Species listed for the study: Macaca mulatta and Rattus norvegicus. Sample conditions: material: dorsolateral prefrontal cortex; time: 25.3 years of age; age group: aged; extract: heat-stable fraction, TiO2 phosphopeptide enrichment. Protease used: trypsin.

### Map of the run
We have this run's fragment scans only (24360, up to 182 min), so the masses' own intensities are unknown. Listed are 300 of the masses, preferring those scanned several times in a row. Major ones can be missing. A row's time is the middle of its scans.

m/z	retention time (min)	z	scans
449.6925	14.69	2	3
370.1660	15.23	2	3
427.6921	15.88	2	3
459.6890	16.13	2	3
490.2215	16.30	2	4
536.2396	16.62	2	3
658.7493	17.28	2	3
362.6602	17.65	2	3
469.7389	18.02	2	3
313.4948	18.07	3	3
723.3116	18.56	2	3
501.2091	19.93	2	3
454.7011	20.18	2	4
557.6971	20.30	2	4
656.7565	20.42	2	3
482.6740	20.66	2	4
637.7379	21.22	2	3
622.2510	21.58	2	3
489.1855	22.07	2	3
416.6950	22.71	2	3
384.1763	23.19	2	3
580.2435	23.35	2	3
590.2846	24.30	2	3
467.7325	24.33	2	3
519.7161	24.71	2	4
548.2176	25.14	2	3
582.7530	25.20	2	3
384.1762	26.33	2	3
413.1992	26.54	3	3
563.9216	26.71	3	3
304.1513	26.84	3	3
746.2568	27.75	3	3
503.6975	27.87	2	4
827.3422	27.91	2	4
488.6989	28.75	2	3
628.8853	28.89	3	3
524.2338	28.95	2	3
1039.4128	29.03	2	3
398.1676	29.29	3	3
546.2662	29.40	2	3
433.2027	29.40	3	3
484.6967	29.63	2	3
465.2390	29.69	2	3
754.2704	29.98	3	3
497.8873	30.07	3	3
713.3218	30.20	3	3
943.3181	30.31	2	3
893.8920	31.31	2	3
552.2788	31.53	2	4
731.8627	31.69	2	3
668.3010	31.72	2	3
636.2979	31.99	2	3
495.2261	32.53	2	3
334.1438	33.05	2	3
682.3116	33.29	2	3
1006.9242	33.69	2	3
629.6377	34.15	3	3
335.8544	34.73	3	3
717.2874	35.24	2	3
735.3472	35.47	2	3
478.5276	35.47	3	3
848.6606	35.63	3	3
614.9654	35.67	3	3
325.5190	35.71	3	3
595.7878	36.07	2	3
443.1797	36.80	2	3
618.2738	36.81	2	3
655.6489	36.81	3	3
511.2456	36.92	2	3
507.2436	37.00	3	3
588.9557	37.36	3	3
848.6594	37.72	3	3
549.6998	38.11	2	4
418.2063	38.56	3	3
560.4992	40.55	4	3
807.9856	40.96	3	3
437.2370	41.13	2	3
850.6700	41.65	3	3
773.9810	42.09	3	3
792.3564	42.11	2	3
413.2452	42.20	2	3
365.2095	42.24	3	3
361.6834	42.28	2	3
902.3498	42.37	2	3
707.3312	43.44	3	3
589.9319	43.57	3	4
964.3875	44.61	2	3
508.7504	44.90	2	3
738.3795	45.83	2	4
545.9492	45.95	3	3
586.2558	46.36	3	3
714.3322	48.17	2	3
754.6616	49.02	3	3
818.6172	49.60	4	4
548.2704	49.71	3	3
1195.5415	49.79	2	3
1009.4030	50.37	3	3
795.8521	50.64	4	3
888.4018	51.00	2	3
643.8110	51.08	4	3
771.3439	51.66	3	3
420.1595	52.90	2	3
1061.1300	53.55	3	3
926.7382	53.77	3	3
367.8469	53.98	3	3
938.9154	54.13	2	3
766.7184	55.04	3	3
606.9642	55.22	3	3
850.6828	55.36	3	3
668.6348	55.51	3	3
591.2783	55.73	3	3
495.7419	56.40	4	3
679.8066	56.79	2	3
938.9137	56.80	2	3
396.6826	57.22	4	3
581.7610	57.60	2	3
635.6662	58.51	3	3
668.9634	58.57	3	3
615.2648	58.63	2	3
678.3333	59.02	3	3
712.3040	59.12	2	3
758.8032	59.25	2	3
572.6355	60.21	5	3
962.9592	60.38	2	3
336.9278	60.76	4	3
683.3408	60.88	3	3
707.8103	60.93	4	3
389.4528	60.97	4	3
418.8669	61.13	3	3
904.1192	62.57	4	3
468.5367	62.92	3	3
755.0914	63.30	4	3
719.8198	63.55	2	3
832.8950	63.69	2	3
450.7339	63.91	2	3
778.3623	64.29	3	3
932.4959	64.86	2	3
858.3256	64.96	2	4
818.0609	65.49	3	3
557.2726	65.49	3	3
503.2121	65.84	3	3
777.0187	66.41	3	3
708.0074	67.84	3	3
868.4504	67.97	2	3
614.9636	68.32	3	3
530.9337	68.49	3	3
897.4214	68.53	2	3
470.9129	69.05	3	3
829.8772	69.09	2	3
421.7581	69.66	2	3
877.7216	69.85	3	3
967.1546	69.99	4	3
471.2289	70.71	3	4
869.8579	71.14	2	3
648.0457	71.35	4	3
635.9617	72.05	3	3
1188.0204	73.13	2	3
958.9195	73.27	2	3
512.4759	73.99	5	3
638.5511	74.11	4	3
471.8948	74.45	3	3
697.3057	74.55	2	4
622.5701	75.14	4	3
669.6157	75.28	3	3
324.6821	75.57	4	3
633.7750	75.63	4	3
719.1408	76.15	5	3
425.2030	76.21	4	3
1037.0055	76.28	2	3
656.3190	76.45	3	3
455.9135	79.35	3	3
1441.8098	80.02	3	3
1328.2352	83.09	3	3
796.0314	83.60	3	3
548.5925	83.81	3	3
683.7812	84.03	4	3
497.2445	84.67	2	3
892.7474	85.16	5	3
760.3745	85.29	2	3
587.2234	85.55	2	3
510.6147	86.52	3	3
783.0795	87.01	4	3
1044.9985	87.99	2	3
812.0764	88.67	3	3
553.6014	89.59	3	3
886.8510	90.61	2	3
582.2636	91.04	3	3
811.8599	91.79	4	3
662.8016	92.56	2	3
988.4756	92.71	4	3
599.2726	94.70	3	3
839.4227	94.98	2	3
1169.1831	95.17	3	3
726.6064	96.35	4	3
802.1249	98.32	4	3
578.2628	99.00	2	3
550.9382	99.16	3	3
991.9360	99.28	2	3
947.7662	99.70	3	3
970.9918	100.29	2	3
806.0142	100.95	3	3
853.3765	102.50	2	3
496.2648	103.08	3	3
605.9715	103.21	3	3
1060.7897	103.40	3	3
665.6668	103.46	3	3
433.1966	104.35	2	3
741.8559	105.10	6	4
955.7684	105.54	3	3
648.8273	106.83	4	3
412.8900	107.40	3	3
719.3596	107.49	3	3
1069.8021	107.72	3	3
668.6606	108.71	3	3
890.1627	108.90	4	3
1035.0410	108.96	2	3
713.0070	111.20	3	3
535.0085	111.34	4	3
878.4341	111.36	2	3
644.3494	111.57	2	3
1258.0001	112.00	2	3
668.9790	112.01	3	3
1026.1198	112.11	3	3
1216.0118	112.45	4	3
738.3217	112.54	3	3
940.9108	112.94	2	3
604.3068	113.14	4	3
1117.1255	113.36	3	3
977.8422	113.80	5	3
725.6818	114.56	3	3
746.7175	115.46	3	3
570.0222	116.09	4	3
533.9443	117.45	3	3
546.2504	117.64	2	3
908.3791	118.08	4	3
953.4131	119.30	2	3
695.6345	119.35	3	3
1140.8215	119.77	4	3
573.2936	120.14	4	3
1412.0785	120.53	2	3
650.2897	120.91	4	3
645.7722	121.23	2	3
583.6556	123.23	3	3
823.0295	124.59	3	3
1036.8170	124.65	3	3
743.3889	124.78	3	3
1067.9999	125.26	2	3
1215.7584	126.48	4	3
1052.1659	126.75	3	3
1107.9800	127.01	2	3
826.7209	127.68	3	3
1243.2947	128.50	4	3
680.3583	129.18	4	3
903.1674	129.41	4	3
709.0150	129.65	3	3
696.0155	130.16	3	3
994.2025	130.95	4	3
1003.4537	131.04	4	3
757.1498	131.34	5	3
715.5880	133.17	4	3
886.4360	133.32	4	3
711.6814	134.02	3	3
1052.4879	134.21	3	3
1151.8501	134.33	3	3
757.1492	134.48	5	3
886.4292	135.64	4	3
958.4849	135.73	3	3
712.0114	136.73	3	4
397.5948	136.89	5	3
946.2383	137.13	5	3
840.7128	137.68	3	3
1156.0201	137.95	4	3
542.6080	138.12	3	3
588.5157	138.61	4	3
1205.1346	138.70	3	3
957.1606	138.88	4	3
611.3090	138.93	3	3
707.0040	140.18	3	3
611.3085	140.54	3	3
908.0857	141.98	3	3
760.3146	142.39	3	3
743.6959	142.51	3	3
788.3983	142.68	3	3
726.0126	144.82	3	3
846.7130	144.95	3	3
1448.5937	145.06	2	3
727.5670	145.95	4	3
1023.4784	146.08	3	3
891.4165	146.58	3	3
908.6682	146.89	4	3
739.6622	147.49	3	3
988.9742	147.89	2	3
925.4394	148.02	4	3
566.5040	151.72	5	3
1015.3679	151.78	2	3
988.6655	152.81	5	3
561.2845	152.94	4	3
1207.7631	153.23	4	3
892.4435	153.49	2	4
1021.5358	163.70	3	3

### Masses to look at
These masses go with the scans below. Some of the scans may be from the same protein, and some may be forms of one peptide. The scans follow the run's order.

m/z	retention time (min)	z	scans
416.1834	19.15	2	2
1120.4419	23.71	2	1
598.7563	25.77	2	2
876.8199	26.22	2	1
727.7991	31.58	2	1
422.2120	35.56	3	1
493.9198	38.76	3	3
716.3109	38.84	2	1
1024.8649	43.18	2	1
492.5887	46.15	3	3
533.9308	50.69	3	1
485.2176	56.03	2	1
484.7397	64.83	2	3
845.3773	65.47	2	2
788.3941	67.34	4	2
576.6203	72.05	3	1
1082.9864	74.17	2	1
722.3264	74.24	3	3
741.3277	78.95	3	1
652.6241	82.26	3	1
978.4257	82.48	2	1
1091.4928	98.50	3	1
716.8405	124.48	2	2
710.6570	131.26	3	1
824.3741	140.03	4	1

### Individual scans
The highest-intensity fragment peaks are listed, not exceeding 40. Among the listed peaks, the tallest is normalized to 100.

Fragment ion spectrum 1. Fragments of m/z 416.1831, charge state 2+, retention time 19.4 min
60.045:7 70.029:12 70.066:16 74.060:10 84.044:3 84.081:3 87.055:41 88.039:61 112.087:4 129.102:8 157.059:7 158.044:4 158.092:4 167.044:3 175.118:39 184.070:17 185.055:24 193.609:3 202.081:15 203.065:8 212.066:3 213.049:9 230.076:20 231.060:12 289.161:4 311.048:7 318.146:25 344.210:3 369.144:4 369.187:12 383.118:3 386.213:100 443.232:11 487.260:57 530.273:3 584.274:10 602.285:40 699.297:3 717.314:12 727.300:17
ID: NDDTPNR 0.99
Protein: Secretogranin-2 (SCG2, F6ZTY9)
Fragment matches:
y1 +R	175.118
y2 +N	289.161
y3 +P	386.213
y4 +T	487.260
y5 +D	602.285
y6 +D	717.314
b2 +ND	230.076
y1-NH3	158.092
y3-NH3	369.187
y5-H2O	584.274
y6-H2O	699.297
b2-H2O	212.066
b2-NH3	213.049
a1	87.055
a2	202.081
internal DD-CO	203.065
internal DD	231.060
imm. P	70.066
imm. T	74.060
imm. D	88.039
imm. R-NH3	112.087

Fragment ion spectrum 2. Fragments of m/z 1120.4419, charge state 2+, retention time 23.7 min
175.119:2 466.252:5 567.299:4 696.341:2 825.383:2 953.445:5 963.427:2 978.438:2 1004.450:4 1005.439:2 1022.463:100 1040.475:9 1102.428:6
ID: none found

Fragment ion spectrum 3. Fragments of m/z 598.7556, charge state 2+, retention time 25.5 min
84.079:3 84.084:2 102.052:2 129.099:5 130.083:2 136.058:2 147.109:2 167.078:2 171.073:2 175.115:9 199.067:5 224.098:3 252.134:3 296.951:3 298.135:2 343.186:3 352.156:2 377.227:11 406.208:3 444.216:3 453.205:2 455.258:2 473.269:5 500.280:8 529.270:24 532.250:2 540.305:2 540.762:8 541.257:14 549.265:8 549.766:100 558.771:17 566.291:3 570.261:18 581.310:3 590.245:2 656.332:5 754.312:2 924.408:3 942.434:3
ID: RSAEGS[Phospho]PGAER 0.90
Protein: A-kinase anchoring protein 5 (AKAP5, A0A1D5QW76)
Fragment matches:
y5	529.270
b4	444.216
y10-H3PO4	942.434
b6-H3PO4	570.261
b10-H3PO4	924.408
precursor-H3PO4++	549.766
precursor-NH3++	590.245

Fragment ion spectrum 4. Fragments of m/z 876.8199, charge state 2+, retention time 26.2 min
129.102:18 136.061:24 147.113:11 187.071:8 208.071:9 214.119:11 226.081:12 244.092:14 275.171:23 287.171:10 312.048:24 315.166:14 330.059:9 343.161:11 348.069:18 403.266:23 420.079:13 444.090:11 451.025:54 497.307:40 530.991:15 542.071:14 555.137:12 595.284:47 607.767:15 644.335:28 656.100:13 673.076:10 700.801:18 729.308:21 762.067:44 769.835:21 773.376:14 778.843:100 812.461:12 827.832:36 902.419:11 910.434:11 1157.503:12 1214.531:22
ID: VGGEGGS[Phospho]EEEGS[Phospho]DKGAK 0.99
Protein: Neurofilament medium polypeptide (NEFM, F6XT64)
Fragment matches:
y1 +K	147.113
y3 +GA	275.171
y4 +K	403.266
b3 +VGG	214.119
b4 +E	343.161
y7-H3PO4	644.335
y8-H3PO4	773.376
y9-H3PO4	902.419
a2	129.102
a4	315.166
precursor-H3PO4++	827.832
internal GGE-H2O	226.081
internal GGE	244.092
internal S[Phospho]EEE	555.137

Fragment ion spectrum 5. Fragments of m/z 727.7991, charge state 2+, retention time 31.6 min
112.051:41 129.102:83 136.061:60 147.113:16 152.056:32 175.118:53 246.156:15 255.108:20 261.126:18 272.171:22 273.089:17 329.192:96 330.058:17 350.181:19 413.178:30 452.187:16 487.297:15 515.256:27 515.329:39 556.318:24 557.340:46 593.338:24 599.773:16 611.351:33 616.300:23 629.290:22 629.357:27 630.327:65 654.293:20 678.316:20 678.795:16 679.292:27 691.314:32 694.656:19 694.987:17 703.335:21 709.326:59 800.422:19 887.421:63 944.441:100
ID: TGS[Phospho]GQGPSSTGEPGR 0.90; T[Phospho]GSGQGPSSTGEPGR 0.05
Protein: AHNAK nucleoprotein 2 (AHNAK2, A0A5F7ZVU6)
Fragment matches for the first candidate:
y1 +R	175.118
y3 +PG	329.192
y5 +GE	515.256
y6 +T	616.300
y7 +S	703.335
y9 +PS	887.421
y10 +G	944.441
y13-H3PO4++	599.773
b5-H3PO4	413.178

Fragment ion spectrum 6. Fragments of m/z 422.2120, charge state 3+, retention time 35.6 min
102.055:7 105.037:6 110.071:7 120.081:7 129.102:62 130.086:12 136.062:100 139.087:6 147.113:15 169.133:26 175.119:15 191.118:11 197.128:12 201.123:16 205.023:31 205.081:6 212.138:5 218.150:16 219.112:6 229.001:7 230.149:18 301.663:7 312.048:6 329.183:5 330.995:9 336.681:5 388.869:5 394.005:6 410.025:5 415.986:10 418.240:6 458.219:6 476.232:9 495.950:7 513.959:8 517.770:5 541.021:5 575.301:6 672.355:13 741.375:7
ID: PVTKS[Phospho]PVEEAK 0.90; PVT[Phospho]KSPVEEAK 0.10
Protein: Neurofilament medium polypeptide (NEFM, F6XT64)
Fragment matches for the first candidate:
y1 +K	147.113
y2 +A	218.150
y4 +EE	476.232
y5 +V	575.301
y6 +P	672.355
y6++	336.681
b2 +PV	197.128
y1-H2O	129.102
y1-NH3	130.086
y2-NH3	201.123
y3-H2O	329.183
y4-H2O	458.219
y7-H3PO4	741.375
a2	169.133
imm. E	102.055

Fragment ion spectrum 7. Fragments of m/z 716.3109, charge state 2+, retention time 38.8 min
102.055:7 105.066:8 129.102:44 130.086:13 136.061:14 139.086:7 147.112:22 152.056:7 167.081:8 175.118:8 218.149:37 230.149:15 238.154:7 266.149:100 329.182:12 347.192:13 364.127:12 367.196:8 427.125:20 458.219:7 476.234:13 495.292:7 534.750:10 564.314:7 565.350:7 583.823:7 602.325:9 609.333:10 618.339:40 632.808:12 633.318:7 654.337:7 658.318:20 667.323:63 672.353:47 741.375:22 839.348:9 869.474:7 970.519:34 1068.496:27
Compared with scan 6, the neutral mass is about 166.99 Da heavier. The peaks in common include that scan's y1, y2, y4 and y6. Moved by the same mass: that scan's b2 to 364.127 (b3 here).
ID: S[Phospho]PVTKS[Phospho]PVEEAK 0.99
Protein: Neurofilament medium polypeptide (NEFM, F6XT64)
Fragment matches:
y1 +K	147.112
y2 +A	218.149
y3 +E	347.192
y4 +E	476.234
y6 +PV	672.353
y7 +S[Phospho]	839.348
y9 +TK	1068.496
y9++	534.750
y11++ +PV	632.808
b3 +S[Phospho]PV	364.127
y1-H2O	129.102
y1-NH3	130.086
y3-H2O	329.182
y4-H2O	458.219
y6-H2O	654.337
y7-H3PO4	741.375
y8-H3PO4	869.474
y9-H3PO4	970.519
y11-H3PO4++	583.823
b2-H3PO4	167.081
b3-H3PO4	266.149
b4-H3PO4	367.196
b5-H3PO4	495.292
precursor-H3PO4++	667.323
internal TK	230.149
imm. E	102.055

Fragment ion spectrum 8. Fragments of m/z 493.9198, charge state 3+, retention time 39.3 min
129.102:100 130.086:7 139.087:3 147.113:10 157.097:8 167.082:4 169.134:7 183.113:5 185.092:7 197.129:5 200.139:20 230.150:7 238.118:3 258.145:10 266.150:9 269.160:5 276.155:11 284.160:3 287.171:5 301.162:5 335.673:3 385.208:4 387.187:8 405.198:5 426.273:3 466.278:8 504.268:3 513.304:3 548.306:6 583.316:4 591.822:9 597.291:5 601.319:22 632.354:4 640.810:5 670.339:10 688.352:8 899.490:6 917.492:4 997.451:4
ID: AKSPVTKS[Phospho]PVEEK 0.80; AKSPVT[Phospho]KSPVEEK 0.20
Protein: Neurofilament medium polypeptide (NEFM, F6XT64)
Fragment matches for the first candidate:
y1 +K	147.113
y2 +E	276.155
y3 +E	405.198
y4 +V	504.268
y5 +P	601.319
y5++	301.162
y8 +TKS[Phospho]	997.451
y10++ +PV	597.291
y11++ +S	640.810
b2 +AK	200.139
b3 +S	287.171
y1-H2O	129.102
y1-NH3	130.086
y2-H2O	258.145
y3-H2O	387.187
y6-H3PO4	670.339
y6-H3PO4++	335.673
y8-H3PO4	899.490
y10-H3PO4++	548.306
y11-H3PO4++	591.822
b2-NH3	183.113
b3-H2O	269.160
b6-NH3++	284.160
internal SP-CO	157.097
internal SP-H2O	167.082
internal PV-CO	169.134
internal SP	185.092
internal PV	197.129
internal TK	230.150
internal SPVT	385.208
internal PVTK	426.273

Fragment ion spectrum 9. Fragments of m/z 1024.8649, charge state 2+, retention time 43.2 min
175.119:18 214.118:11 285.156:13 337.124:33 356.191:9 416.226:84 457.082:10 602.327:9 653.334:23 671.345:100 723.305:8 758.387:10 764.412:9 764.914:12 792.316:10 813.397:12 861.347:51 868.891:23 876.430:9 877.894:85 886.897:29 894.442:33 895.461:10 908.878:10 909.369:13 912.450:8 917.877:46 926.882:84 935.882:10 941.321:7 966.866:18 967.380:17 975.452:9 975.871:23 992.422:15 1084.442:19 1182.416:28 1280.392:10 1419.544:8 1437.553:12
ID: unknown

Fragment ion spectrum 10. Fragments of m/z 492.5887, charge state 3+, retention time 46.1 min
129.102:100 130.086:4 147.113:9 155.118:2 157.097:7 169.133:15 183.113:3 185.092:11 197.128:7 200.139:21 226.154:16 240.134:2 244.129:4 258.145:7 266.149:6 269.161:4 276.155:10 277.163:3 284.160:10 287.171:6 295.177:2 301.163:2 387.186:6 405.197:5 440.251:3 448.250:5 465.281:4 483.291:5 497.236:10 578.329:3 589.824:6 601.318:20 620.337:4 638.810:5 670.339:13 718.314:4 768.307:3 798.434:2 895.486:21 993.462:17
ID: AKSPVPKS[Phospho]PVEEK 0.99
Protein: Neurofilament medium polypeptide (NEFM, F6XT64)
Fragment matches:
y1 +K	147.113
y2 +E	276.155
y3 +E	405.197
y5 +PV	601.318
y5++	301.163
y8 +PKS[Phospho]	993.462
y8++	497.236
y11++ +SPV	638.810
b2 +AK	200.139
b3 +S	287.171
b5 +PV	483.291
y1-H2O	129.102
y1-NH3	130.086
y2-H2O	258.145
y3-H2O	387.186
y6-H3PO4	670.339
y7-H3PO4	798.434
y8-H3PO4	895.486
y8-H3PO4++	448.250
y11-H3PO4++	589.824
b2-NH3	183.113
b3-H2O	269.161
b5-H2O	465.281
internal SP-CO	157.097
internal PV-CO	169.133
internal SP	185.092
internal PV	197.128
internal PK	226.154
internal SPV-H2O	266.149
internal SPV	284.160
internal PKS[Phospho]PVE	718.314

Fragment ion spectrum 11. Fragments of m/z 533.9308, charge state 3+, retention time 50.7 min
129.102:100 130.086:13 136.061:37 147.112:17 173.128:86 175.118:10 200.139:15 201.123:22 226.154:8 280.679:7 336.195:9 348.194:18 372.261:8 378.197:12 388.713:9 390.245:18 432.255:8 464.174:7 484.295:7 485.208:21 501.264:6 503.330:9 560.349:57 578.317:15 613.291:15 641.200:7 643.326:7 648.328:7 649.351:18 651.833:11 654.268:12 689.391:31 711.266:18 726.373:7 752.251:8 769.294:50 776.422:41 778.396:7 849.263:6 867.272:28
ID: AKS[Phospho]TQDLSEGISRK 0.75; AKST[Phospho]QDLSEGISRK 0.20
Protein: A-kinase anchoring protein 5 (AKAP5, A0A1D5QW76)
Fragment matches for the first candidate:
y1 +K	147.112
y3 +SR	390.245
y4 +I	503.330
y5 +G	560.349
y5++	280.679
y6 +E	689.391
y7 +S	776.422
y7++	388.713
b2 +AK	200.139
b6	711.266
y1-H2O	129.102
y1-NH3	130.086
y6-H2O++	336.195
y12-H3PO4++	651.833
b6-H3PO4	613.291
b7-H3PO4	726.373
precursor-H3PO4+++	501.264

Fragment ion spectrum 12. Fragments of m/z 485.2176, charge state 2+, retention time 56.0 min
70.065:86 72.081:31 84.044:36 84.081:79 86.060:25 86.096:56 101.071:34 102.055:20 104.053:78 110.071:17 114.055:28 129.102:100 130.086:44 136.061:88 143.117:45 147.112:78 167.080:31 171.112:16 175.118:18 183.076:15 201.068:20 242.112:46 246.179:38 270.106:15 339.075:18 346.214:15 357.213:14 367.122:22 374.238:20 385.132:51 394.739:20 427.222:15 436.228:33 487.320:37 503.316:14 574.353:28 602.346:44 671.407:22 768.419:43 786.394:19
ID: [Acetyl]-AS[Phospho]SDIQVK 0.85; [Acetyl]-ASS[Phospho]DIQVK 0.15
Protein: Stathmin (Stmn1, P13668, Rattus norvegicus)
Fragment matches for the first candidate:
y1 +K	147.112
y2 +V	246.179
y3 +Q	374.238
y4 +I	487.320
y5 +D	602.346
b1 +[Acetyl]-A	114.055
y1-H2O	129.102
y1-NH3	130.086
y3-NH3	357.213
b2-H3PO4	183.076
b3-H3PO4	270.106
b4-H3PO4	385.132
a1	86.060
precursor-H3PO4++	436.228
imm. V	72.081
imm. Q-NH3	84.044
imm. K-NH3	84.081
imm. L/I	86.096
imm. Q	101.071

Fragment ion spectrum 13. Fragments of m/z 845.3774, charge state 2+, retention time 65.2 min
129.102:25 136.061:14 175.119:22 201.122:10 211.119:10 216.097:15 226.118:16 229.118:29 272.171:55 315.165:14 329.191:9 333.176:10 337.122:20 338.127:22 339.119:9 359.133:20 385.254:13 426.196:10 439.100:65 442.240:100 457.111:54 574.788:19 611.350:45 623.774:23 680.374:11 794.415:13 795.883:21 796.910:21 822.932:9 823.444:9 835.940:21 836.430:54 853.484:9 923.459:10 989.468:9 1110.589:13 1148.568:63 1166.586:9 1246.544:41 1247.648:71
ID: LDSQPQENS[Phospho]PELPR 0.99
Protein: TRAF-type zinc finger domain-containing protein 1 (TRAFD1, A0A5F8A302)
Fragment matches:
y1 +R	175.119
y2 +P	272.171
y3 +L	385.254
y5 +PE	611.350
y10	1246.544
y10++	623.774
b2 +LD	229.118
y6-H3PO4	680.374
y7-H3PO4	794.415
y8-H3PO4	923.459
y10-H3PO4	1148.568
y10-H3PO4++	574.788
b4-H2O	426.196
a2	201.122

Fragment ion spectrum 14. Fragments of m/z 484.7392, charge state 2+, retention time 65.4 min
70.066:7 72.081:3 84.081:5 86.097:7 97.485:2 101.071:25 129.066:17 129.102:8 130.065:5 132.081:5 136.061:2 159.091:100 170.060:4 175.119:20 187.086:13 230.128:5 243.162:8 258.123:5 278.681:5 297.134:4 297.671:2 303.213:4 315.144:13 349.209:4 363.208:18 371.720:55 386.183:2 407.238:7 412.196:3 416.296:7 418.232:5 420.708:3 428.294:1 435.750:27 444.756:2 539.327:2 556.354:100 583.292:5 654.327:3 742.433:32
ID: GAWAS[Phospho]LKR 0.95
Protein: A-kinase anchoring protein 5 (AKAP5, A0A1D5QW76)
Fragment matches:
y1 +R	175.119
y2 +K	303.213
y3 +L	416.296
y4 +S[Phospho]	583.292
y5 +A	654.327
y6++ +W	420.708
b2 +GA	129.066
b3 +W	315.144
b4 +A	386.183
y4-H3PO4++	243.162
y5-H3PO4	556.354
y5-H3PO4++	278.681
y6-H3PO4	742.433
y6-H3PO4++	371.720
y6-NH3++	412.196
y7-H3PO4++	407.238
b3-H2O	297.134
a2	101.071
precursor-H3PO4++	435.750
internal AW-CO	230.128
internal AW	258.123
imm. K-NH3	84.081
imm. L/I	86.097
imm. W	159.091

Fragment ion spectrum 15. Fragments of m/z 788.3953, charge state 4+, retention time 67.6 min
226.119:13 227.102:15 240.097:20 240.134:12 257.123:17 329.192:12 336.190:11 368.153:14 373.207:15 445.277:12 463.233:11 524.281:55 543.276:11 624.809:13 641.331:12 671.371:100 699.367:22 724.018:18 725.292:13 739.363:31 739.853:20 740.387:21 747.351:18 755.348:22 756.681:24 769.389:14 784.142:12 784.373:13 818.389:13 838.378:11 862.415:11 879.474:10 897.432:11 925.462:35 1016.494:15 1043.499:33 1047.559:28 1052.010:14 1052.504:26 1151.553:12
ID: KQQQQQQQQQQQQGHKDPAAHPEGQLK with an M+1 precursor 0.45
Protein: Nucleobindin-1 (NUCB1, F6ZVE3), if the peptide is right
Fragment matches:
y4	445.277
y6 +PE	671.371
y6++	336.190
y8 +AH	879.474
y10 +PA	1047.559
y10++	524.281
b5	641.331
b6 +Q	769.389
b17++	1052.010
b2-NH3	240.134
b17-NH3++	1043.499
b17++ 13C	1052.504

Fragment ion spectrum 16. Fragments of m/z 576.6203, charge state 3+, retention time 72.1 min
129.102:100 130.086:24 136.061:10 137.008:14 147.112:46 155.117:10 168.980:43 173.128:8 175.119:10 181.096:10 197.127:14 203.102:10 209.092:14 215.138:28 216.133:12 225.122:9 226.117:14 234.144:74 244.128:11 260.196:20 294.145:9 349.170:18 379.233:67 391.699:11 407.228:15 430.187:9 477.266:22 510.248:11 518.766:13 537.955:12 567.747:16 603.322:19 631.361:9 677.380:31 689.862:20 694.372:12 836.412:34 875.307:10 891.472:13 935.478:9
ID: ELS[Phospho]LADKDVTVKDSK 0.99
Protein: AHNAK nucleoprotein 2 (AHNAK2, A0A5F7ZVU6)
Fragment matches:
y1 +K	147.112
y2 +S	234.144
y3 +D	349.170
y4 +K	477.266
y6 +TV	677.380
y8 +DV	891.472
y11++ +ADK	603.322
y1-H2O	129.102
y1-NH3	130.086
y2-H2O	216.133
y13-H3PO4++	694.372
b2-H2O	225.122
a2	215.138

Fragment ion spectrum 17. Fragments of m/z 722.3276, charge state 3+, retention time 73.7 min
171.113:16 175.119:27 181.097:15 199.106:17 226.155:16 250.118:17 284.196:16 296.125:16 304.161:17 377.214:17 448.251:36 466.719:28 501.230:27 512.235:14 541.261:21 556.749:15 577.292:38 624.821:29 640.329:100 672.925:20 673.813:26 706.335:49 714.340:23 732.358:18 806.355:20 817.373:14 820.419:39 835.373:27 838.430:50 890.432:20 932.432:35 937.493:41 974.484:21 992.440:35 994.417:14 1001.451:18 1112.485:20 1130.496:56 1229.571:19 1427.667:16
ID: KPDAEVPTVES[Phospho]PEEEATTR 0.99
Protein: AHNAK nucleoprotein 2 (AHNAK2, A0A5F7ZVU6)
Fragment matches:
y1 +R	175.119
y3 +TT	377.214
y4 +A	448.251
y5 +E	577.292
y6 +E	706.335
y7 +E	835.373
y8 +P	932.432
y8++	466.719
b2 +KP	226.155
b5 +DAE	541.261
b6 +V	640.329
b8 +PT	838.430
b9 +V	937.493
y7-H2O	817.373
y9-H3PO4	1001.451
y9-H3PO4++	501.230
y10-H3PO4	1130.496
y11-H3PO4	1229.571
y13-H3PO4	1427.667
y13-H3PO4++	714.340
b8-H2O	820.419
internal PT-CO	171.113
internal PT-H2O	181.097
internal PT	199.106
internal PDAEV	512.235

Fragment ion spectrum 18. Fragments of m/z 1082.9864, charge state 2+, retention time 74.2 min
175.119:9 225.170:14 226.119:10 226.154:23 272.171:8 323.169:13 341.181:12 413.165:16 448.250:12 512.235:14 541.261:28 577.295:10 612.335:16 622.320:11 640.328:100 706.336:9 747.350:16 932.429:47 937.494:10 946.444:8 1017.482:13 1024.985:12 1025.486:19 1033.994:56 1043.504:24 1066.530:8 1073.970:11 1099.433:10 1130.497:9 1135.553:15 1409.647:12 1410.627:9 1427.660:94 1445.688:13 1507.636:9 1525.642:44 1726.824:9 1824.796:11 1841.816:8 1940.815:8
The same neutral mass as scan 17, at another charge and at about the same time. Shared peaks include that scan's b5, b6, b9, y1, y4, y5, y6 and y8.
ID: KPDAEVPTVES[Phospho]PEEEATTR 0.98
Protein: AHNAK nucleoprotein 2 (AHNAK2, A0A5F7ZVU6)
Fragment matches:
y1 +R	175.119
y4 +ATT	448.250
y5 +E	577.295
y6 +E	706.336
y8 +PE	932.429
y9 +S[Phospho]	1099.433
y13	1525.642
y16 +AEV	1824.796
b2 +KP	226.154
b3 +D	341.181
b5 +AE	541.261
b6 +V	640.328
b9 +PTV	937.494
b10 +E	1066.530
y10-H3PO4	1130.497
y13-H3PO4	1427.660
y13-H2O	1507.636
y16-H3PO4	1726.824
y17-H3PO4	1841.816
b3-H2O	323.169
b6-H2O	622.320
b11-H3PO4	1135.553
a6	612.335
precursor-H3PO4++	1033.994
precursor-H2O++	1073.970
internal PDAE	413.165
internal PDAEV	512.235

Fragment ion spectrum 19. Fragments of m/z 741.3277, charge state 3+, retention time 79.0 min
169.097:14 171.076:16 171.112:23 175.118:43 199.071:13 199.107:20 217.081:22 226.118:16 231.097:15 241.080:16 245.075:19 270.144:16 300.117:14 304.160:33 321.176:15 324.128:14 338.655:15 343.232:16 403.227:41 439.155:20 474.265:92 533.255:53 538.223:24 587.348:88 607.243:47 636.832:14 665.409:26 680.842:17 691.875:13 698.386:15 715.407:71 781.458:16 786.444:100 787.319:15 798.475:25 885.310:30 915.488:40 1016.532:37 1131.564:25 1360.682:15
ID: DAHDVS[Phospho]PTSTDTEAQLAVER 0.95
Protein: AHNAK nucleoprotein 2 (AHNAK2, A0A5F7ZVU6)
Fragment matches:
y1 +R	175.118
y2 +E	304.160
y3 +V	403.227
y4 +A	474.265
y5 +L	587.348
y6 +Q	715.407
y7 +A	786.444
y8 +E	915.488
y9 +T	1016.532
y10 +D	1131.564
b3 +DAH	324.128
b4 +D	439.155
b5 +V	538.223
y6-NH3	698.386
b6-H3PO4	607.243
b8-H2O	885.310
internal AV	171.112
internal TD-H2O	199.071
internal PT	199.107
internal TD	217.081
internal TE	231.097

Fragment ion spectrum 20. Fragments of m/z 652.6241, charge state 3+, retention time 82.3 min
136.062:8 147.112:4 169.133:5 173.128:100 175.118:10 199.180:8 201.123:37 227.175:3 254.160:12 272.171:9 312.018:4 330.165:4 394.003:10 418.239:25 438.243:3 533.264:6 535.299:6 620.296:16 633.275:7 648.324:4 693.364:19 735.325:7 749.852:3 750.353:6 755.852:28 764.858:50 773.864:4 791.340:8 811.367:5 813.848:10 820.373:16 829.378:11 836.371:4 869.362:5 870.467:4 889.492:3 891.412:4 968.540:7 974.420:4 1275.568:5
ID: SLEPRPWS[Phospho]STDSDGSVR 0.60; SLEPRPWSS[Phospho]TDSDGSVR 0.40
Protein: R3H domain containing 2 (R3HDM2, A0A1D5QDH9)
Fragment matches for the first candidate:
y1 +R	175.118
y4 +GSV	418.239
y5 +D	533.264
y6 +S	620.296
y7 +D	735.325
y8 +T	836.371
y14++	813.848
b2 +SL	201.123
b3 +E	330.165
y12-H3PO4	1275.568
y14-H3PO4++	764.858
y15-H3PO4++	829.378
y15-H2O++	869.362
a2	173.128
internal PR	254.160

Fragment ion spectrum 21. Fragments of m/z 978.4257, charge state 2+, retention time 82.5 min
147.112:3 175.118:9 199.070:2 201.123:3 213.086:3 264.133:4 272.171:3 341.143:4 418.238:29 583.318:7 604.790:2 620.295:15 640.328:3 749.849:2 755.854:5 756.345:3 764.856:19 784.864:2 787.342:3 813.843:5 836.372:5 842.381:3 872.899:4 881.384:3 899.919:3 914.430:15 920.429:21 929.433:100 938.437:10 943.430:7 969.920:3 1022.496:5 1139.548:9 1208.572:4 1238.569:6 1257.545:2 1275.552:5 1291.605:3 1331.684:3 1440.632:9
ID: SLEPRPWSS[Phospho]TDSDGSVR 0.60; SLEPRPWS[Phospho]STDSDGSVR 0.30
Protein: R3H domain containing 2 (R3HDM2, A0A1D5QDH9)
Fragment matches for the first candidate:
y1 +R	175.118
y4 +GSV	418.238
y6 +SD	620.295
y8 +TD	836.372
y14++	813.843
b2 +SL	201.123
b5 +EPR	583.318
y12-H3PO4	1275.552
y14-H3PO4++	764.856
b9-H3PO4	1022.496
b11-H3PO4	1238.569
b13-H3PO4	1440.632
b16-H3PO4++	842.381
precursor-H3PO4++	929.433

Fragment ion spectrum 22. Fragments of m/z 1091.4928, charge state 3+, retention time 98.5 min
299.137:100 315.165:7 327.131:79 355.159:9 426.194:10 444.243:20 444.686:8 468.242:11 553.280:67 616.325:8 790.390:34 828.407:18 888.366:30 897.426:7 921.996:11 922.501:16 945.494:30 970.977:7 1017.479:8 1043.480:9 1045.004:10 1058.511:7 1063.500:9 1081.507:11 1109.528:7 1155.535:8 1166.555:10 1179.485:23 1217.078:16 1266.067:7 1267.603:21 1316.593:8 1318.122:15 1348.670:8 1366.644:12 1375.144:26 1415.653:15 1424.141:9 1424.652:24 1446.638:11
ID: YYVNTTTNETTWERPSSSPGIPAS[Phospho]PGSHR 0.90
Protein: Growth arrest-specific protein 7 (EGK_08192, G7NIR5)
Fragment matches:
y5	553.280
y8 +PAS[Phospho]	888.366
y8++	444.686
y11 +PGI	1155.535
y19++	1043.480
y23++	1266.067
y24++ +T	1316.593
y26++ +NT	1424.141
b2 +YY	327.131
y8-H3PO4	790.390
y20-H3PO4++	1045.004
y21-H3PO4++	1109.528
y22-H3PO4++	1166.555
y23-H3PO4++	1217.078
y24-H3PO4++	1267.603
y25-H3PO4++	1318.122
y26-H3PO4++	1375.144
y26-NH3++	1415.653
a2	299.137
internal VNT	315.165
y26++ 13C	1424.652

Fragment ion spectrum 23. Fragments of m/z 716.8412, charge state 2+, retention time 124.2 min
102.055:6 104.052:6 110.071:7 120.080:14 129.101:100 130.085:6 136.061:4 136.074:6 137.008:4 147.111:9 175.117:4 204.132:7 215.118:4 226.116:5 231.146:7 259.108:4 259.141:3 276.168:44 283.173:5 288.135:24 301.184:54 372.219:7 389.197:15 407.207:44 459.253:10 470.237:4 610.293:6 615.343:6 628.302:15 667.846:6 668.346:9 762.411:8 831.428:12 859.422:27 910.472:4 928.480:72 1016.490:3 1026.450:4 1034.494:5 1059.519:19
ID: FKMPS[Phospho]FGVSAPGK 0.99
Protein: AHNAK nucleoprotein 2 (AHNAK2, A0A5F7ZVU6)
Fragment matches:
y1 +K	147.111
y2 +G	204.132
y3 +P	301.184
y4 +A	372.219
y5 +S	459.253
y7 +GV	615.343
y8 +F	762.411
y10 +PS[Phospho]	1026.450
b2 +FK	276.168
b3 +M	407.207
y1-H2O	129.101
y1-NH3	130.085
y3-H2O	283.173
y9-H3PO4	831.428
y10-H3PO4	928.480
y11-H3PO4	1059.519
b2-NH3	259.141
b3-H2O	389.197
b10-H3PO4	1034.494
precursor-H3PO4++	667.846
internal APG	226.116
imm. M	104.052
imm. F	120.080
precursor-H3PO4++ 13C	668.346

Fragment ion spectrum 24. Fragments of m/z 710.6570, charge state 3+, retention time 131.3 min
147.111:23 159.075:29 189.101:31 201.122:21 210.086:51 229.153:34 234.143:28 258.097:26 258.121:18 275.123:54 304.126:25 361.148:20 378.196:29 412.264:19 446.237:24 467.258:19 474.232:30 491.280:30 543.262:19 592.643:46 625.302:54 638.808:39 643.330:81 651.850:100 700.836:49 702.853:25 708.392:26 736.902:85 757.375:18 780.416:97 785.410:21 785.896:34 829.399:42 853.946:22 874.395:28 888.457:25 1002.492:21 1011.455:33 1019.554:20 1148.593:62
ID: ASS[Phospho]FSGISILTRGDS[Phospho]IGSSK 0.35; ASS[Phospho]FSGIS[Phospho]ILTRGDSIGSSK 0.25; AS[Phospho]SFSGISILTRGDS[Phospho]IGSSK 0.10; ASS[Phospho]FSGISILT[Phospho]RGDSIGSSK 0.10
Protein: R3H domain containing 2 (R3HDM2, A0A1D5QDH9)
Fragment matches for the first candidate:
y1 +K	147.111
y2 +S	234.143
y4 +GS	378.196
y5 +I	491.280
y13++	700.836
y14++ +I	757.375
y15++ +G	785.896
y16++ +S	829.399
b2 +AS	159.075
y9-H3PO4	888.457
y13-H3PO4++	651.850
y14-H3PO4++	708.392
y15-H3PO4++	736.902
y16-H3PO4++	780.416
y17-H3PO4++	853.946
internal IS	201.122

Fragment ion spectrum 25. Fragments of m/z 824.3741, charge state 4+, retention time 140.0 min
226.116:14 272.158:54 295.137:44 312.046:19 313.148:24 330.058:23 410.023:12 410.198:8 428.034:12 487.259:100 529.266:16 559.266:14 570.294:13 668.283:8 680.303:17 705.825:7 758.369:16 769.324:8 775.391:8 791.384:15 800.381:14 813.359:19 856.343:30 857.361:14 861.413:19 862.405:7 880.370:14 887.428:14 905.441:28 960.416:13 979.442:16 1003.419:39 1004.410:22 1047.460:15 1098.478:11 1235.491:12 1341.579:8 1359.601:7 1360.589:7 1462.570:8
ID: unknown

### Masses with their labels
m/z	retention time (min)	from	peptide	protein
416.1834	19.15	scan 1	NDDTPNR	SCG2
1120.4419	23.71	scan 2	unlabelled	-
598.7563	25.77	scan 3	RSAEGS[Phospho]PGAER	AKAP5
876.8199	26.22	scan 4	VGGEGGS[Phospho]EEEGS[Phospho]DKGAK	NEFM
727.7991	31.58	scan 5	TGS[Phospho]GQGPSSTGEPGR (site uncertain)	AHNAK2
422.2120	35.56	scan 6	PVTKS[Phospho]PVEEAK (site uncertain)	NEFM
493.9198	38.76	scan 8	AKSPVTKS[Phospho]PVEEK (site uncertain)	NEFM
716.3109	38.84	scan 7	S[Phospho]PVTKS[Phospho]PVEEAK	NEFM
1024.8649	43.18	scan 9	unlabelled	-
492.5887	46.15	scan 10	AKSPVPKS[Phospho]PVEEK	NEFM
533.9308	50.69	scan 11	AKS[Phospho]TQDLSEGISRK (site uncertain)	AKAP5
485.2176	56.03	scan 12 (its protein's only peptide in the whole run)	[Acetyl]-AS[Phospho]SDIQVK (site uncertain)	Stmn1 (rests on one peptide)
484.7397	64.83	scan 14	GAWAS[Phospho]LKR	AKAP5
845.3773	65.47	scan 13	LDSQPQENS[Phospho]PELPR	TRAFD1
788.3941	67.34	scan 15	KQQQQQQQQQQQQGHKDPAAHPEGQLK with an M+1 precursor (only a guess)	NUCB1, if the peptide is right
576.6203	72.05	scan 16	ELS[Phospho]LADKDVTVKDSK	AHNAK2
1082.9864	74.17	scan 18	KPDAEVPTVES[Phospho]PEEEATTR	AHNAK2
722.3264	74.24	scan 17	KPDAEVPTVES[Phospho]PEEEATTR	AHNAK2
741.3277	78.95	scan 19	DAHDVS[Phospho]PTSTDTEAQLAVER	AHNAK2
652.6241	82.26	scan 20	SLEPRPWS[Phospho]STDSDGSVR (site uncertain)	R3HDM2
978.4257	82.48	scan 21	SLEPRPWSS[Phospho]TDSDGSVR (site uncertain)	R3HDM2
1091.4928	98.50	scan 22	YYVNTTTNETTWERPSSSPGIPAS[Phospho]PGSHR	Growth arrest-specific protein 7 (G7NIR5)
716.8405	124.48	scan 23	FKMPS[Phospho]FGVSAPGK	AHNAK2
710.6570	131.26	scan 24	ASS[Phospho]FSGISILTRGDS[Phospho]IGSSK (site uncertain)	R3HDM2
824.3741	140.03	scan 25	unlabelled	-

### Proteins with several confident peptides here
- Scans 3, 11 and 14: 3 peptides of A-kinase anchoring protein 5 (AKAP5, A0A1D5QW76). These scans cover residues 17-27, 77-84 and 176-189 of its 427 residues.
- Scans 4, 6, 7, 8 and 10: 5 peptides of Neurofilament medium polypeptide (NEFM, F6XT64). These scans cover residues 616-641, 683-694 and 780-796 of its 919 residues.
- Scans 5, 16, 17, 18, 19 and 23: 5 peptides of AHNAK nucleoprotein 2 (AHNAK2, A0A5F7ZVU6). These scans cover residues 188-207, 229-243, 573-585, 1206-1220 and 5328-5346 of its 5953 residues.
- Scans 20, 21 and 24: 2 peptides of R3H domain containing 2 (R3HDM2, A0A1D5QDH9). These scans cover residues 354-370 and 379-398 of its 1043 residues.